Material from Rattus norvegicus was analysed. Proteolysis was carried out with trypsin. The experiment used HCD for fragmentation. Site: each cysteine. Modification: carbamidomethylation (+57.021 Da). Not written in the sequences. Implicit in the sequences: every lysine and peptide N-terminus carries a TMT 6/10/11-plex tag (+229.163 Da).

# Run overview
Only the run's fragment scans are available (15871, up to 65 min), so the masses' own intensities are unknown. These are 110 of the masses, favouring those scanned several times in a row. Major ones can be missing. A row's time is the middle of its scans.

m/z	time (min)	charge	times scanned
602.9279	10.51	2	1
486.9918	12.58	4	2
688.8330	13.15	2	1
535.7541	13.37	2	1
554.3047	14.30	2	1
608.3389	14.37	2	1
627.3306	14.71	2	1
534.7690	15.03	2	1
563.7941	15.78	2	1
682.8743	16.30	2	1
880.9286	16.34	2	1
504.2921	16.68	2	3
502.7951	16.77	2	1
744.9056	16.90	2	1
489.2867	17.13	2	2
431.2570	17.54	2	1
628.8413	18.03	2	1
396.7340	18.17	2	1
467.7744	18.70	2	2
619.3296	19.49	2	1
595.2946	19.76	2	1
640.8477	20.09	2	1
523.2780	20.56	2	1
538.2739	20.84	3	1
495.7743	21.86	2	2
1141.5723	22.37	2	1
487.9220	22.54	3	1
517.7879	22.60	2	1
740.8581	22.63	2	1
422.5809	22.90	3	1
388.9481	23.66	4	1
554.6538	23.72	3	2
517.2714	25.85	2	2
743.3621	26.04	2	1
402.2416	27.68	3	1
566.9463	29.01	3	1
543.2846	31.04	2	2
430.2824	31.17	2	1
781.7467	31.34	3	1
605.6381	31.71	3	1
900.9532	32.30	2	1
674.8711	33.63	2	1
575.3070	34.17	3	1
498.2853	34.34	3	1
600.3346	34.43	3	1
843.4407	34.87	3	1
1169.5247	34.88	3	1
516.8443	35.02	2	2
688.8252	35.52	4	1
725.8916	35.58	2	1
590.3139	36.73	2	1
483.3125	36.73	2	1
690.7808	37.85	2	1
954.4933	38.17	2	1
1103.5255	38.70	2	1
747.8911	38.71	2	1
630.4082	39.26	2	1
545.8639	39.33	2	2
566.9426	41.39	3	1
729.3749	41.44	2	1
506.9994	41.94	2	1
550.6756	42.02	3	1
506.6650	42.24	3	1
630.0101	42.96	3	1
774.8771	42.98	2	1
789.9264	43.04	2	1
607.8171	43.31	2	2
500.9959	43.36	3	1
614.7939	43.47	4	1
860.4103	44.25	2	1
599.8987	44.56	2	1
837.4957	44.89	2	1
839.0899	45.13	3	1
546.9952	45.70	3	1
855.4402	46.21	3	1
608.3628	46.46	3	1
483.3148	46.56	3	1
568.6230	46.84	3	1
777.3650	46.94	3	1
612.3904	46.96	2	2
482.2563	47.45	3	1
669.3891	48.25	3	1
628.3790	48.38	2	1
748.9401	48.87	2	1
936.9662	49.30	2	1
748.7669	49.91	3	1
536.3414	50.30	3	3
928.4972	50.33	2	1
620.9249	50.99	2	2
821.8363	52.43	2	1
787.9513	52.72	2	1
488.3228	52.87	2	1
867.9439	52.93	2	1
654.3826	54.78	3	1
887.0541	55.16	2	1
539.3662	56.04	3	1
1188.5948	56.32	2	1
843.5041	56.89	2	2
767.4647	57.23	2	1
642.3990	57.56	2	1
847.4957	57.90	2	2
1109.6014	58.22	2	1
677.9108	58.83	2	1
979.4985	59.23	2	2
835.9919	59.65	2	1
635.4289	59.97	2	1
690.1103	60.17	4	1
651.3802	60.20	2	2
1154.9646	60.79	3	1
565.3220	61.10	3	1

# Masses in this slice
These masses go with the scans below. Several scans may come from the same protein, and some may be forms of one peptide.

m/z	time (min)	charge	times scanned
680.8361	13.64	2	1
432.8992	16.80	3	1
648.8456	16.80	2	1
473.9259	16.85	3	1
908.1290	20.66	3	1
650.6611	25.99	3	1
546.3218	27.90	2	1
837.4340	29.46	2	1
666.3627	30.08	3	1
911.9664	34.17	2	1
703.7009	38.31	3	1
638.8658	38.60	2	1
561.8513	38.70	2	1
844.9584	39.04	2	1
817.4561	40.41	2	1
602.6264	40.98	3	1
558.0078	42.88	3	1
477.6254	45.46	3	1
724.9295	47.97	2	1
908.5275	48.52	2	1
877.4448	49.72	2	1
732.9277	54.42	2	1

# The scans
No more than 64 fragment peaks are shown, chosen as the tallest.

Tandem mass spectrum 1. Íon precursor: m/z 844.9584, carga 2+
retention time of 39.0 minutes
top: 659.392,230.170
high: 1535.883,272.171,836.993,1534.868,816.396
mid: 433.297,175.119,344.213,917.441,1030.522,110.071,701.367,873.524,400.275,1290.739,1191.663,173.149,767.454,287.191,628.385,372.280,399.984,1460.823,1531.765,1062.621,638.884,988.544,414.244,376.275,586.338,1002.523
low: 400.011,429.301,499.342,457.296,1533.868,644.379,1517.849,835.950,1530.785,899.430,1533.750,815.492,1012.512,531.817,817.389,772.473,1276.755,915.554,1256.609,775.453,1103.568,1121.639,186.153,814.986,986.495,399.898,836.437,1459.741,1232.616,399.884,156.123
Peak labels:
cleaved tag	230.170
b1	344.213
y1	376.275
a2	429.301
y2	433.297
b2	457.296
b3	586.338
y4	659.392
b4	701.367
y5	772.473
b5	816.396
precursor-H2O++	835.950
precursor-NH3++	836.437
y6	873.524
b6-H2O	899.430
b6	917.441
y7	988.544
a7	1002.523
b7-H2O	1012.512
b7	1030.522
y8	1103.568
y9	1232.616
b9	1256.609
Shortlist: {"NLEDDTLPEGK": "high"}
From: Zinc finger protein 638 (Zfp638, A0ABK0LYF2)
Probably mixed in: GIVEFSGKPAAR/2 at m/z 845.51, with y1 175.119, b2 400.275, y4 414.244, b3 499.342, b4 628.385, b5 775.453, y7 915.554, y8 1062.621, y9 1191.663, b8 1276.755, y10 1290.739

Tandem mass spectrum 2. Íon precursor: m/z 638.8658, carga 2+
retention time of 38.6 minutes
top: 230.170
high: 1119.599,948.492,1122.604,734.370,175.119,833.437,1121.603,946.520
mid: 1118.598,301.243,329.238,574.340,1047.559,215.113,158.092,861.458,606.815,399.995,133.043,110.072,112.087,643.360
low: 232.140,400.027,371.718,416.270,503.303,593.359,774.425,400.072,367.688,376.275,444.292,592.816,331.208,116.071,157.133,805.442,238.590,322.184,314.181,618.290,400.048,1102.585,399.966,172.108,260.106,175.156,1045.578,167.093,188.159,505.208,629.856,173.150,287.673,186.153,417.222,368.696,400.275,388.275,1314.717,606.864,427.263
Peak labels:
imm R-NH3	112.087
imm C(cam)	133.043
y1-NH3	158.092
y1	175.119
y2-NH3	215.113
cleaved tag	230.170
y2	232.140
int CV	260.106
a1	301.243
y3-NH3	314.181
b1	329.238
y3	331.208
a2	388.275
b2	416.270
y4-NH3	427.263
y4	444.292
b3	503.303
b4	574.340
precursor-H2O++	629.856
b5	734.370
y7	774.425
a6	805.442
b6	833.437
y8	861.458
b7	946.520
y9	948.492
Shortlist: {"VSSACVLVGR": "high"}
From: Protein FAM234A (Fam234a, Q5M7W6)

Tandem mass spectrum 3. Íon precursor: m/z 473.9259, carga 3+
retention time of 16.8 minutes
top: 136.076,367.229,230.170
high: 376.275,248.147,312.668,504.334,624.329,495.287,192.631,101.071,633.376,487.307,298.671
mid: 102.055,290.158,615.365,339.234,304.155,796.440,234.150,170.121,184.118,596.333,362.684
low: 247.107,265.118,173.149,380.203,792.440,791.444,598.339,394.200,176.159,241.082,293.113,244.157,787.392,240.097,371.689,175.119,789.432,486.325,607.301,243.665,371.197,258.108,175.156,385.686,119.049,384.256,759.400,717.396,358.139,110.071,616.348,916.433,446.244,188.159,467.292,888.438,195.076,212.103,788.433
Peak labels:
imm Q	101.071
imm E	102.055
imm H	110.071
imm Y	136.076
b1++	184.118
cleaved tag	230.170
int QE-H2O	240.097
y2-NH3++	244.157
b2++	248.147
int QE	258.108
int EY-CO	265.118
int EY	293.113
b3-NH3++	304.155
b3++	312.668
a1	339.234
b1	367.229
y1	376.275
b4-NH3++	385.686
b4++	394.200
a2	467.292
y2-H2O	486.325
y2-NH3	487.307
b2	495.287
y2	504.334
a3	596.333
b3-NH3	607.301
y3-H2O	615.365
y3-NH3	616.348
b3	624.329
y3	633.376
a4	759.400
b4	787.392
y4	796.440
a5	888.438
b5	916.433
Shortlist: {"HQEYEQK": "high"}
From: CCR4-NOT transcription complex, subunit 4 (Cnot4, A0ABZ3NNF0)

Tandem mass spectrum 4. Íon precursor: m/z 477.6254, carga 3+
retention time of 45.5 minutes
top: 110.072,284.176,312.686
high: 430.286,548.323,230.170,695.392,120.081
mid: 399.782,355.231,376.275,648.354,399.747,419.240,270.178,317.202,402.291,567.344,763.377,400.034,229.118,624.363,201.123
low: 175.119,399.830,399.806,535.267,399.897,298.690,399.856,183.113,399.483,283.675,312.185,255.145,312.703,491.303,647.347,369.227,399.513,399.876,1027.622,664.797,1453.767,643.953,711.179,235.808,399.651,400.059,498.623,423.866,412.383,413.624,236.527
Peak labels:
imm H	110.072
int VT-H2O	183.113
int VT	201.123
int EV	229.118
cleaved tag	230.170
b3++	284.176
b4++	312.686
b1	317.202
y1	376.275
a2	402.291
b2	430.286
y8-H2O++	548.323
b3	567.344
b4	624.363
Shortlist: {"SIHGTEVTK as its M+1 isotope": "medium"}
From: Zinc finger protein 638 (Zfp638, A0ABK0LYF2), if the peptide is right

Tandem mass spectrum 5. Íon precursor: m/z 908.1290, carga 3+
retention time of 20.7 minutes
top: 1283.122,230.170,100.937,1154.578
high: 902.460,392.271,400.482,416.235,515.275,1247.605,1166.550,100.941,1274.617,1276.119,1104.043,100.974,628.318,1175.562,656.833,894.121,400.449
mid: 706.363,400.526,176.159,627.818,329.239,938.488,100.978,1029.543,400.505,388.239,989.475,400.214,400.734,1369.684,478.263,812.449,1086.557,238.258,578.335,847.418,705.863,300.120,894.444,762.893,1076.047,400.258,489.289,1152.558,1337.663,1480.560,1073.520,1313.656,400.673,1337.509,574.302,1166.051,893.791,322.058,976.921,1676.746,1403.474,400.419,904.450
Peak labels:
cleaved tag	230.170
int P[Oxidation]GE	300.120
a2	388.239
b2	416.235
b8++	478.263
a3	489.289
y8++	515.275
b4	574.302
b11++	627.818
y11++	656.833
b13++	705.863
b16++	847.418
precursor-NH3+++	902.460
b8-NH3	938.488
y8	1029.543
y9	1086.557
y12	1369.684
Shortlist: {"GETGPAGRP[Oxidation]GEVGP[Oxidation]P[Oxidation]GP[Oxidation]P[Oxidation]GP[Oxidation]AGEK": "low"}
From: Collagen alpha-1(I) chain (Col1a1, P02454), if the peptide is right

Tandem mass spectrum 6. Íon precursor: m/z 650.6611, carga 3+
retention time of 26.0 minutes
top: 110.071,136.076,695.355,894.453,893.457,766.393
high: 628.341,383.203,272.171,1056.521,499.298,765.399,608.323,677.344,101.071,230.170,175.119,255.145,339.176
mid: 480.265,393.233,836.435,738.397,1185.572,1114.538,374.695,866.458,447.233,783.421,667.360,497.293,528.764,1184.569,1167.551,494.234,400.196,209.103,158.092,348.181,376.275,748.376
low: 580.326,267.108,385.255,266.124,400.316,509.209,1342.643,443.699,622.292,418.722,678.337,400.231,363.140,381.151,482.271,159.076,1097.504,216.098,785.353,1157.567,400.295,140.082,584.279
Peak labels:
imm Q	101.071
imm H	110.071
imm Y	136.076
y1-NH3	158.092
int SA	159.076
y1	175.119
int AH	209.103
int SQ	216.098
cleaved tag	230.170
y2-NH3	255.145
int GAH	266.124
int HE	267.108
y2	272.171
int HEN-H2O	363.140
int HEN	381.151
y6++	383.203
y3	385.255
b1	393.233
y7++	418.722
y8++	447.233
b2	480.265
y4-NH3	482.271
int HENI	494.234
y4	499.298
y9++	528.764
a3	580.326
y10-NH3++	584.279
b3	608.323
y5	628.341
a4	667.360
b4-H2O	677.344
b4	695.355
a5	738.397
b5-H2O	748.376
y6	765.399
b5	766.393
y7	836.435
a6	866.458
y8	893.457
b6	894.453
y9	1056.521
b8-NH3	1097.504
b8	1114.538
b9-H2O	1167.551
y10	1184.569
b9	1185.572
y12	1342.643
Shortlist: {"YSQSAQYGAHENIPR": "high"}
From: Helicase-like transcription factor (Hltf, A0A8I6AF43)

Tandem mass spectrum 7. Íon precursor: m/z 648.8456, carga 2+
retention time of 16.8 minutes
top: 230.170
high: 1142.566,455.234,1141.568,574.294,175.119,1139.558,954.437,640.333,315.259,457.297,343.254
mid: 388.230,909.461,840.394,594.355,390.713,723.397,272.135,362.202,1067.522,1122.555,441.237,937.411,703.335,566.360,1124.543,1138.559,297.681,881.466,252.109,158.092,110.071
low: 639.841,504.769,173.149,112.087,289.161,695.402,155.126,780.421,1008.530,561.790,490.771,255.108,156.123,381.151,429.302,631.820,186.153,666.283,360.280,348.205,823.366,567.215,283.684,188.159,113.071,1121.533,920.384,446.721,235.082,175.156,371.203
Peak labels:
imm H	110.071
imm R-NH3	112.087
y1-NH3	158.092
y1	175.119
cleaved tag	230.170
int NH	252.109
y2-NH3	272.135
y2	289.161
a1	315.259
b1	343.254
b4++	362.202
y3-NH3	371.203
int NHE	381.151
y3	388.230
b5++	390.713
a2	429.302
b6-NH3++	446.721
b6++	455.234
b2	457.297
b7++	504.769
b8++	561.790
a3	566.360
y5	574.294
b3	594.355
precursor-H2O++	639.841
precursor-NH3++	640.333
a4	695.402
y6	703.335
b4	723.397
b5	780.421
y7-NH3	823.366
y7	840.394
a6	881.466
b6	909.461
y8-NH3	937.411
y8	954.437
b7	1008.530
Shortlist: {"INHEGEVNR": "high"}
From: Histone-binding protein RBBP7 (Rbbp7, Q71UF4)

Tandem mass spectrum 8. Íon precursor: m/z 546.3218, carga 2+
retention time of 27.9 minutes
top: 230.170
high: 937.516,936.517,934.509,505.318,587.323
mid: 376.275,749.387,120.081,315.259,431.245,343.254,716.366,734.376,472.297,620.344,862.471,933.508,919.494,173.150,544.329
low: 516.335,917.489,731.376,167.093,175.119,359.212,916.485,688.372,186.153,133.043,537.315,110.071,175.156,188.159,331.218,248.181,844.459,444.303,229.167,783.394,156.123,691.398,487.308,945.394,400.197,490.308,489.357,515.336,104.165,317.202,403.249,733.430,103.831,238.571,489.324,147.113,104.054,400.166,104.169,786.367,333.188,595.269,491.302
Peak labels: nothing assigned
Shortlist: none found

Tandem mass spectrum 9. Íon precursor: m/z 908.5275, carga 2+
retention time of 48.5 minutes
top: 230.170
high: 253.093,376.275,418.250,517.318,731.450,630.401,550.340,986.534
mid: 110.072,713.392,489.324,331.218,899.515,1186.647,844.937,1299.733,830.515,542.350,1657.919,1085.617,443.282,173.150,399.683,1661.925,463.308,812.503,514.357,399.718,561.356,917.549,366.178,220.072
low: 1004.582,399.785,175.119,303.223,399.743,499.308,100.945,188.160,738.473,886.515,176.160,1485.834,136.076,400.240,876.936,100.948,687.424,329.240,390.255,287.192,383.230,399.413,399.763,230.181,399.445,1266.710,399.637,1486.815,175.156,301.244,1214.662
Peak labels:
imm Y	136.076
cleaved tag	230.170
a1	303.223
b1	331.218
y1	376.275
a2	390.255
b2-H2O	400.240
b2	418.250
y2	463.308
a3	489.324
b3-H2O	499.308
b3	517.318
y3	550.340
b4	630.401
b5	731.450
b6-H2O	812.503
b6	830.515
b7	917.549
y7	986.534
b8	1004.582
y9	1186.647
b10	1266.710
y10	1299.733
y12	1485.834
Shortlist: {"TSVLTVSSVYSSK": "high"}
From: Zinc finger protein 638 (Zfp638, A0ABK0LYF2)

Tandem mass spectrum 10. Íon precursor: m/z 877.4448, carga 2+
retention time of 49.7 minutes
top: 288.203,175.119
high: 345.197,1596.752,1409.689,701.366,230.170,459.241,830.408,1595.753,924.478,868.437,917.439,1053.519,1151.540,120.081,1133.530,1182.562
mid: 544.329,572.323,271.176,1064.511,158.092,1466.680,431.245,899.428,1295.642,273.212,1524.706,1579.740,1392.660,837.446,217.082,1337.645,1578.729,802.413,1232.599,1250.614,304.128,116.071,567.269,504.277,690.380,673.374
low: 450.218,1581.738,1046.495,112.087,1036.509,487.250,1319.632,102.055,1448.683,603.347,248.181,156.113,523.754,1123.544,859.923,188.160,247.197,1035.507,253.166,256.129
Peak labels:
imm E	102.055
imm R-NH3	112.087
imm F	120.081
y1-NH3	158.092
y1	175.119
int ES	217.082
cleaved tag	230.170
y2-NH3	271.176
y2	288.203
b1	345.197
a2	431.245
b2	459.241
y4-NH3	487.250
y4	504.277
a3	544.329
b3	572.323
y5	603.347
a4	673.374
y6	690.380
b4	701.366
a5	802.413
b5	830.408
y7	837.446
precursor-H2O++	868.437
b6-H2O	899.428
b6	917.439
y8	924.478
y9-H2O	1035.507
a7	1036.509
b7-H2O	1046.495
y9	1053.519
b7	1064.511
a8	1123.544
b8-H2O	1133.530
b8	1151.540
y10	1182.562
b9-H2O	1232.599
b9	1250.614
y11	1295.642
b10-H2O	1319.632
b10	1337.645
y12-NH3	1392.660
y12	1409.689
b11-H2O	1448.683
b11	1466.680
Shortlist: {"DNLEESFSVSELR": "high"}
From: Endoribonuclease LACTB2 (Lactb2, Q561R9)

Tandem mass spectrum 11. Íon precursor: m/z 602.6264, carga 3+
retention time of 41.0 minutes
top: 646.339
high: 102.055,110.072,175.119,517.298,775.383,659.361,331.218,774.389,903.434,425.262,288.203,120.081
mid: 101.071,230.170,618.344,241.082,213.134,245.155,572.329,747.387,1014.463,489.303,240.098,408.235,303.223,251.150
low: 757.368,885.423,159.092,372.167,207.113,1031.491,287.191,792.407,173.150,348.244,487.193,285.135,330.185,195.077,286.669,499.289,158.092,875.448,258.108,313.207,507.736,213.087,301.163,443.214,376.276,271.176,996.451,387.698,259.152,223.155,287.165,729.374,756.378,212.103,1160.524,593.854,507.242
Peak labels:
imm Q	101.071
imm E	102.055
imm H	110.072
imm F	120.081
y1-NH3	158.092
imm W	159.092
y1	175.119
y3++	213.134
int HL-CO	223.155
cleaved tag	230.170
int EQ-H2O	240.098
int HL	251.150
int EQ	258.108
y2-NH3	271.176
int FH	285.135
y4++	286.669
y2	288.203
a1	303.223
y5++	330.185
b1	331.218
int SFH	372.167
y6++	387.698
y3-NH3	408.235
y3	425.262
y7-H2O++	443.214
int DSFH	487.193
a2	489.303
b2-H2O	499.289
y8-H2O++	507.242
y8-NH3++	507.736
b2	517.298
y4	572.329
a3	618.344
b3	646.339
y5	659.361
a4	747.387
y6-H2O	756.378
b4-H2O	757.368
y6	774.389
b4	775.383
a5	875.448
b5-H2O	885.423
b5	903.434
b6-H2O	1014.463
y8	1031.491
y9	1160.524
Shortlist: {"TWEEQEDSFHLR": "high"}
From: Splicing factor Cactin (Cactin, B2GUU0)

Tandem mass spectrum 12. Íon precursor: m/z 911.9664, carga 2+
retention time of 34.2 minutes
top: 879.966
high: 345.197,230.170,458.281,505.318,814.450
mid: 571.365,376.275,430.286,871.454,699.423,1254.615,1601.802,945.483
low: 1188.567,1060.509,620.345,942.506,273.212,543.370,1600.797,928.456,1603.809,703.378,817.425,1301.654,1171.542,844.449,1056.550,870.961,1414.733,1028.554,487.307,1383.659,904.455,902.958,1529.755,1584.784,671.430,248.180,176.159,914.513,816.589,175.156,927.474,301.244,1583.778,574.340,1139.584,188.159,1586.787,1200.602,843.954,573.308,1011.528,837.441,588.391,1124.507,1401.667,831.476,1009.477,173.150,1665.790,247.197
Peak labels:
cleaved tag	230.170
b1	345.197
y1	376.275
a2	430.286
b2	458.281
y2-H2O	487.307
y2	505.318
a3	543.370
b3	571.365
y3	620.345
a4	671.430
b4	699.423
y4-CH4SO	703.378
b5	814.450
y5-CH4SO	817.425
precursor-CH4SO++	879.966
precursor-H2O++	902.958
a6	914.513
b6	942.506
y6-CH4SO	945.483
y6	1009.477
a7	1028.554
b7	1056.550
y7-CH4SO	1060.509
y7	1124.507
b8-CH4SO	1139.584
y8-CH4SO	1188.567
b9-CH4SO	1254.615
y9-CH4SO	1301.654
b10-CH4SO	1383.659
y10-CH4SO	1414.733
Shortlist: {"DLIQDQNM[Oxidation]DEK": "high"}
From: Pinin (Pnn, D3ZAY8)

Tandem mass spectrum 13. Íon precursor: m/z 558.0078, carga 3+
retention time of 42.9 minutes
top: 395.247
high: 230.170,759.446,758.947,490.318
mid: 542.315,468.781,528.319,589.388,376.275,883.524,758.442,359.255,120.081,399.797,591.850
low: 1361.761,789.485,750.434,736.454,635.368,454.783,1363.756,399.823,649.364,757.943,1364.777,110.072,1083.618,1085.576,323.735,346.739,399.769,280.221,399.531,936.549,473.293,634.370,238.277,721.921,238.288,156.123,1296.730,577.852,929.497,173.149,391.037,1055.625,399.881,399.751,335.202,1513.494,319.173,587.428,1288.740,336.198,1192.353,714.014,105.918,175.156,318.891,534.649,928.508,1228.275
Peak labels:
imm F	120.081
cleaved tag	230.170
y1	376.275
b3++	395.247
b4++	468.781
y2-NH3	473.293
y2	490.318
b5++	542.315
b1	587.428
y3	589.388
b6++	591.850
y4	736.454
b3	789.485
y5	883.524
b4	936.549
a5	1055.625
b5	1083.618
y7	1085.576
b7	1296.730
Shortlist: {"KSDFFVNK": "high"}
From: Probable E3 ubiquitin-protein ligase HERC4 (Herc4, Q5PQN1)

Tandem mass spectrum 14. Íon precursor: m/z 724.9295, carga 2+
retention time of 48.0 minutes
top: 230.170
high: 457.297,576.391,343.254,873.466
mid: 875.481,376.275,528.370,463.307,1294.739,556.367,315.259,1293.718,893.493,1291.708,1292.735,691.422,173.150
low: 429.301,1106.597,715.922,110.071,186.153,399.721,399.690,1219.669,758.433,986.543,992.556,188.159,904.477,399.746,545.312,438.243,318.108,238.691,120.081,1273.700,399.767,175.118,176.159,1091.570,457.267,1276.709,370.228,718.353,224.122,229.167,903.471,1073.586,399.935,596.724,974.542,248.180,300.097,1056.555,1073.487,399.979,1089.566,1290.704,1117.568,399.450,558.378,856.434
Peak labels:
cleaved tag	230.170
a1	315.259
int W[Oxidation]D	318.108
b1	343.254
y1	376.275
a2	429.301
y5-H2O++	438.243
b2	457.297
y2	463.307
a3	528.370
b3	556.367
y3-H2O	558.378
y3	576.391
y4	691.422
precursor-H2O++	715.922
b4	758.433
b5-NH3	856.434
b5	873.466
y5-H2O	875.481
y5	893.493
y6-H2O	974.542
b6	986.543
y6	992.556
b7-NH3	1056.555
b7	1073.586
y7-NH3	1089.566
y7	1106.597
Shortlist: {"LNVW[Oxidation]DLSK": "fairly high"}
From: Histone-binding protein RBBP7 (Rbbp7, Q71UF4)

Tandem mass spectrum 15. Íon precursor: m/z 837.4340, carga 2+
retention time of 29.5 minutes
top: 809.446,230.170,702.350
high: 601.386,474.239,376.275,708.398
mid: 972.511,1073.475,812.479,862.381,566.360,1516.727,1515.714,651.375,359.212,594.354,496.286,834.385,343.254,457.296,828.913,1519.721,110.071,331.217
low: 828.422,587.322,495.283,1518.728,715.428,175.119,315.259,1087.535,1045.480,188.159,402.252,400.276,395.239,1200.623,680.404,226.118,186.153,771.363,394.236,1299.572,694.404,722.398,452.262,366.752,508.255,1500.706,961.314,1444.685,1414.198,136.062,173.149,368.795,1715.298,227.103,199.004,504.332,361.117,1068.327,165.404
Peak labels:
int PQ	226.118
cleaved tag	230.170
a1	331.217
b1	359.212
y1	376.275
b2	474.239
y2	504.332
b3	587.322
y3	601.386
b4	702.350
y4	715.428
y5	812.479
precursor-H2O++	828.422
precursor-NH3++	828.913
a5	834.385
b5	862.381
y6	972.511
a7	1045.480
b7	1073.475
y7	1087.535
y8	1200.623
Shortlist: {"EDLDCPNPQK": "high"}
From: Collagen alpha-1(I) chain (Col1a1, P02454)

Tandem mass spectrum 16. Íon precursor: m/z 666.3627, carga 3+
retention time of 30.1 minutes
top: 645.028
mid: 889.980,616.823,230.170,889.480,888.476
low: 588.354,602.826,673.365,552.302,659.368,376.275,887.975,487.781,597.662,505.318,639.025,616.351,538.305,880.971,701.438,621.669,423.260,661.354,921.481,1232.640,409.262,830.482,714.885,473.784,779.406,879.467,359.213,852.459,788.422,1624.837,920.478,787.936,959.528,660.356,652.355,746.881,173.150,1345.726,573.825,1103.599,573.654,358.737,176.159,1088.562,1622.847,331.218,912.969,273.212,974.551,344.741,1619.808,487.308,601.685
Peak labels:
cleaved tag	230.170
a1	331.218
b2++	358.737
b1	359.213
y1	376.275
b3++	423.260
y2-H2O	487.308
b4++	487.781
y2	505.318
b5++	552.302
y3-CH4SO	588.354
int KEE	616.351
b6++	616.823
precursor-CH4SO+++	645.028
y3	652.355
precursor-H2O+++	660.356
b7++	673.365
y4-CH4SO	701.438
b8++	746.881
y5-CH4SO	830.482
y6-CH4SO	959.528
b4	974.551
y7-CH4SO	1088.562
b5	1103.599
b6	1232.640
b7	1345.726
Shortlist: {"EKEEEELM[Oxidation]EK": "high"}
From: Protein Red (Ik, Q66HG8)

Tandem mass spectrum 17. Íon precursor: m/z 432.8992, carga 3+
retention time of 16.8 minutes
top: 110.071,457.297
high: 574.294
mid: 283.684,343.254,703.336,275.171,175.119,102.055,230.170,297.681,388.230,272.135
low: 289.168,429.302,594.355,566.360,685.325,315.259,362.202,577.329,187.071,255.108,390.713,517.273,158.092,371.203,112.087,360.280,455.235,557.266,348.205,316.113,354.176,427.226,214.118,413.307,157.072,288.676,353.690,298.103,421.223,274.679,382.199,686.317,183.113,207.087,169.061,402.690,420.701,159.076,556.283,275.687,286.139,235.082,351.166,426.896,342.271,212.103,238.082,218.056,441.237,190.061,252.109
Same neutral mass as scan 7, in a different charge state and at about the same time. Recurring here: scan 7's b3, b4++, b5++, b6++, y1, y3, y5 and y6.
Peak labels:
imm E	102.055
imm H	110.071
imm R-NH3	112.087
y1-NH3	158.092
int EG-CO	159.076
int EG-H2O	169.061
y1	175.119
int EG	187.071
int VN	214.118
cleaved tag	230.170
int NH	252.109
y2-NH3	272.135
int GEV	286.139
b3-H2O++	288.676
b3-NH3++	289.168
b3++	297.681
int EGE-H2O	298.103
a1	315.259
int EGE	316.113
b1	343.254
b4-NH3++	353.690
b4++	362.202
y3-NH3	371.203
b5-NH3++	382.199
y3	388.230
b5++	390.713
y7++	420.701
precursor-H2O+++	426.896
precursor-NH3+++	427.226
a2	429.302
b6++	455.235
b2	457.297
y4	517.273
y5-H2O	556.283
y5-NH3	557.266
a3	566.360
y5	574.294
b3-NH3	577.329
b3	594.355
y6-H2O	685.325
y6	703.336
Shortlist: {"INHEGEVNR": "high"}
From: Histone-binding protein RBBP7 (Rbbp7, Q71UF4)

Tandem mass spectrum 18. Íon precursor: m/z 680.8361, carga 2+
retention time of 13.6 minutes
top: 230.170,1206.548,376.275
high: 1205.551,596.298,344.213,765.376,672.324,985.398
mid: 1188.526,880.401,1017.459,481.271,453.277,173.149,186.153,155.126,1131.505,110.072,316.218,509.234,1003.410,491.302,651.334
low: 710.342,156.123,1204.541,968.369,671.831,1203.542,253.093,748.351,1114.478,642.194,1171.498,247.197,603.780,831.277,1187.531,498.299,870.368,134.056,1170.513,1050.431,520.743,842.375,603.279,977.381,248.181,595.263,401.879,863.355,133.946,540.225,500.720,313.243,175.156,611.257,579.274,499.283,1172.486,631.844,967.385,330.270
Peak labels:
imm H	110.072
cleaved tag	230.170
int HD	253.093
a1	316.218
b1	344.213
y1	376.275
a2	453.277
b2	481.271
y2	491.302
y6-NH3++	500.720
y6++	509.234
b3-NH3	579.274
b3	596.298
y3	651.334
precursor-H2O++	671.831
precursor-NH3++	672.324
b4	710.342
y4-NH3	748.351
y4	765.376
a5	842.375
b5	870.368
y5	880.401
b6-H2O	967.385
b6-NH3	968.369
b6	985.398
y6	1017.459
Shortlist: {"NHDNCDK": "high"}
From: Syntaxin binding protein 3 (Stxbp3, Q99PV2)

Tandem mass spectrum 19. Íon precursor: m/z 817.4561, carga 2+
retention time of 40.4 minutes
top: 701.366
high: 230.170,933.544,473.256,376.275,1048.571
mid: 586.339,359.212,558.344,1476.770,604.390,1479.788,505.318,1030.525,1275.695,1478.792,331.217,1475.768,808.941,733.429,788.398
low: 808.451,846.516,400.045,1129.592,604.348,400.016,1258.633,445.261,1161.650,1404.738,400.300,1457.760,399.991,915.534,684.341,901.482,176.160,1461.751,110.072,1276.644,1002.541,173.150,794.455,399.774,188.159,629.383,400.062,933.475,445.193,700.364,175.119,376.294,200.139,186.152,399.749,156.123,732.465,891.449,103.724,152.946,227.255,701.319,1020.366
Peak labels:
cleaved tag	230.170
a1	331.217
b1	359.212
y1	376.275
int N[Deamidated]SLE	445.193
a2	445.261
b2	473.256
y2	505.318
a3	558.344
b3	586.339
y3	604.390
b4-NH3	684.341
b4	701.366
y4	733.429
b5	788.398
precursor-H2O++	808.451
precursor-NH3++	808.941
y5	846.516
b6	901.482
y6-H2O	915.534
y6	933.544
b7	1030.525
y7	1048.571
b8	1129.592
y8	1161.650
b9	1258.633
y9	1275.695
Shortlist: {"ENIN[Deamidated]SLEVEK": "high"}
From: Pinin (Pnn, D3ZAY8)

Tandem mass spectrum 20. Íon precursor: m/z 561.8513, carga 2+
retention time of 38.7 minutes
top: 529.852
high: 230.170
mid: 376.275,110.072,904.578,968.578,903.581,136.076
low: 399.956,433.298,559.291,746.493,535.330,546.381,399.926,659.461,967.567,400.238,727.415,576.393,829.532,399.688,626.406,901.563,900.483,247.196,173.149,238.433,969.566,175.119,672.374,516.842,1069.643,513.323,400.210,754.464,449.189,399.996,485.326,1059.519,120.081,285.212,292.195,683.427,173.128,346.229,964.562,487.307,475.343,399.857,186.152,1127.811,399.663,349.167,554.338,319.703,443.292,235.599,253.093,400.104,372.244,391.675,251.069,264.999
Peak labels: nothing assigned
Shortlist: no reliable match

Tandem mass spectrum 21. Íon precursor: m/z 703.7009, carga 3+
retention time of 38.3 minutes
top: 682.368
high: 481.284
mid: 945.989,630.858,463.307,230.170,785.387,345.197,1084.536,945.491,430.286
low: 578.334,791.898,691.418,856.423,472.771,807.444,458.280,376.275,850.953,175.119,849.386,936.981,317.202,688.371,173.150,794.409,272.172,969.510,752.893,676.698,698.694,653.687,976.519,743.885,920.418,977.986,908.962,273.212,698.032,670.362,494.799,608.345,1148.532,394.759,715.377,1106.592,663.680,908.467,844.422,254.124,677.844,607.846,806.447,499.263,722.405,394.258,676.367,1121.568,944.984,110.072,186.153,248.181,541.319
Peak labels:
cleaved tag	230.170
a1	317.202
b1	345.197
y1	376.275
a2	430.286
b2	458.280
y2	463.307
y6-NH3++	472.771
y6++	481.284
int IDNR	499.263
b3-CH4SO	541.319
y3	578.334
y9++	630.858
b4-CH4SO	670.362
precursor-CH4SO+++	682.368
y10++	688.371
y4	691.418
precursor-NH3+++	698.032
y11-H2O++	743.885
y11++	752.893
b5-CH4SO	785.387
b5	849.386
b6-CH4SO	856.423
b6	920.418
b7-CH4SO	969.510
b8-CH4SO	1084.536
b8	1148.532
Shortlist: {"DIM[Oxidation]EDAIDNRLDSK": "high"}
From: Syntaxin binding protein 3 (Stxbp3, Q99PV2)

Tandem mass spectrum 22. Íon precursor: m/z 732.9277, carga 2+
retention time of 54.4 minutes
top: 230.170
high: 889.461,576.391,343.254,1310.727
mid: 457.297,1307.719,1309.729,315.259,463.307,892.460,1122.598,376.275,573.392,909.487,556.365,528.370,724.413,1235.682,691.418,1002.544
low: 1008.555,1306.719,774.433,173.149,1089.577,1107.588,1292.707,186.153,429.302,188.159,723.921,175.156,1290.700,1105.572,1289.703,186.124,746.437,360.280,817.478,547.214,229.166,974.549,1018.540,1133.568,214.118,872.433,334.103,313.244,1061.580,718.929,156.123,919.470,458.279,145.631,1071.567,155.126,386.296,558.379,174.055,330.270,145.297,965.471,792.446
Relative to scan 14, this peptide measures about 16.00 Da heavier. Shared peaks include that scan's b1, b2, b3, y1, y2, y3 and y4. Shifted by that mass: that scan's b4 to 774.433, b5 to 889.461, b6 to 1002.544, b7 to 1089.577, y5 to 909.487.
Peak labels:
int NV-CO	186.124
int NV	214.118
cleaved tag	230.170
a1	315.259
int W[Dioxidation]D	334.103
b1	343.254
y1	376.275
a2	429.302
b2	457.297
y2	463.307
a3	528.370
int NVW[Dioxidation]D	547.214
b3	556.365
y3-H2O	558.379
y3	576.391
y4	691.418
precursor-H2O++	723.921
precursor-NH3++	724.413
a4	746.437
b4	774.433
b5-NH3	872.433
b5	889.461
y5-NH3	892.460
y5	909.487
a6	974.549
b6	1002.544
y6	1008.555
a7	1061.580
b7-H2O	1071.567
b7	1089.577
y7-NH3	1105.572
y7	1122.598
Shortlist: {"LNVW[Dioxidation]DLSK": "fairly high"}
From: Histone-binding protein RBBP7 (Rbbp7, Q71UF4)

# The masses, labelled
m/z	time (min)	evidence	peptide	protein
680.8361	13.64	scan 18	NHDNCDK	Stxbp3
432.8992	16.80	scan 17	INHEGEVNR	Rbbp7
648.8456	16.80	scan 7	INHEGEVNR	Rbbp7
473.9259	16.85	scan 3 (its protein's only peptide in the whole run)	HQEYEQK	Cnot4 (rests on one peptide)
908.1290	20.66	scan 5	GETGPAGRP[Oxidation]GEVGP[Oxidation]P[Oxidation]GP[Oxidation]P[Oxidation]GP[Oxidation]AGEK (only a guess)	Col1a1, if the peptide is right
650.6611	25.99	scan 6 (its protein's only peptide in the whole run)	YSQSAQYGAHENIPR	Hltf (rests on one peptide)
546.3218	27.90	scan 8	unknown	-
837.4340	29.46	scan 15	EDLDCPNPQK	Col1a1
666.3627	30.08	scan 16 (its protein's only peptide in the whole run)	EKEEEELM[Oxidation]EK	Ik (rests on one peptide)
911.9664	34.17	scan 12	DLIQDQNM[Oxidation]DEK	Pnn
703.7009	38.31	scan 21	DIM[Oxidation]EDAIDNRLDSK	Stxbp3
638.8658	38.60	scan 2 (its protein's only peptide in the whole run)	VSSACVLVGR	Fam234a (rests on one peptide)
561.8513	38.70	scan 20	unknown	-
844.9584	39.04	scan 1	NLEDDTLPEGK	Zfp638
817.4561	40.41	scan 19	ENIN[Deamidated]SLEVEK	Pnn
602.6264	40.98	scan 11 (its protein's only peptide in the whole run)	TWEEQEDSFHLR	Cactin (rests on one peptide)
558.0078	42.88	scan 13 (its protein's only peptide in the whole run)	KSDFFVNK	Herc4 (rests on one peptide)
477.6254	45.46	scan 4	SIHGTEVTK as its M+1 isotope (uncertain)	Zfp638, if the peptide is right
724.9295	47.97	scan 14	LNVW[Oxidation]DLSK	Rbbp7
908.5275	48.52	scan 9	TSVLTVSSVYSSK	Zfp638
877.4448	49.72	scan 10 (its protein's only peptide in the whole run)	DNLEESFSVSELR	Lactb2 (rests on one peptide)
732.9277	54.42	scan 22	LNVW[Dioxidation]DLSK	Rbbp7

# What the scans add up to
- Scans 1 and 9: 2 peptides of Zinc finger protein 638 (Zfp638, A0ABK0LYF2). These scans cover residues 739-749 and 1469-1481 of its 2017 residues. Scan 4 may belong here too.
- Scans 7, 14, 17 and 22: 2 peptides of Histone-binding protein RBBP7 (Rbbp7, Q71UF4). These scans cover residues 120-128 and 341-348 of its 425 residues.
- Scans 12 and 19: 2 peptides of Pinin (Pnn, D3ZAY8). These scans cover residues 127-137 and 446-455 of its 729 residues.
- Scans 18 and 21: 2 peptides of Syntaxin binding protein 3 (Stxbp3, Q99PV2). These scans cover residues 398-404 and 480-493 of its 593 residues.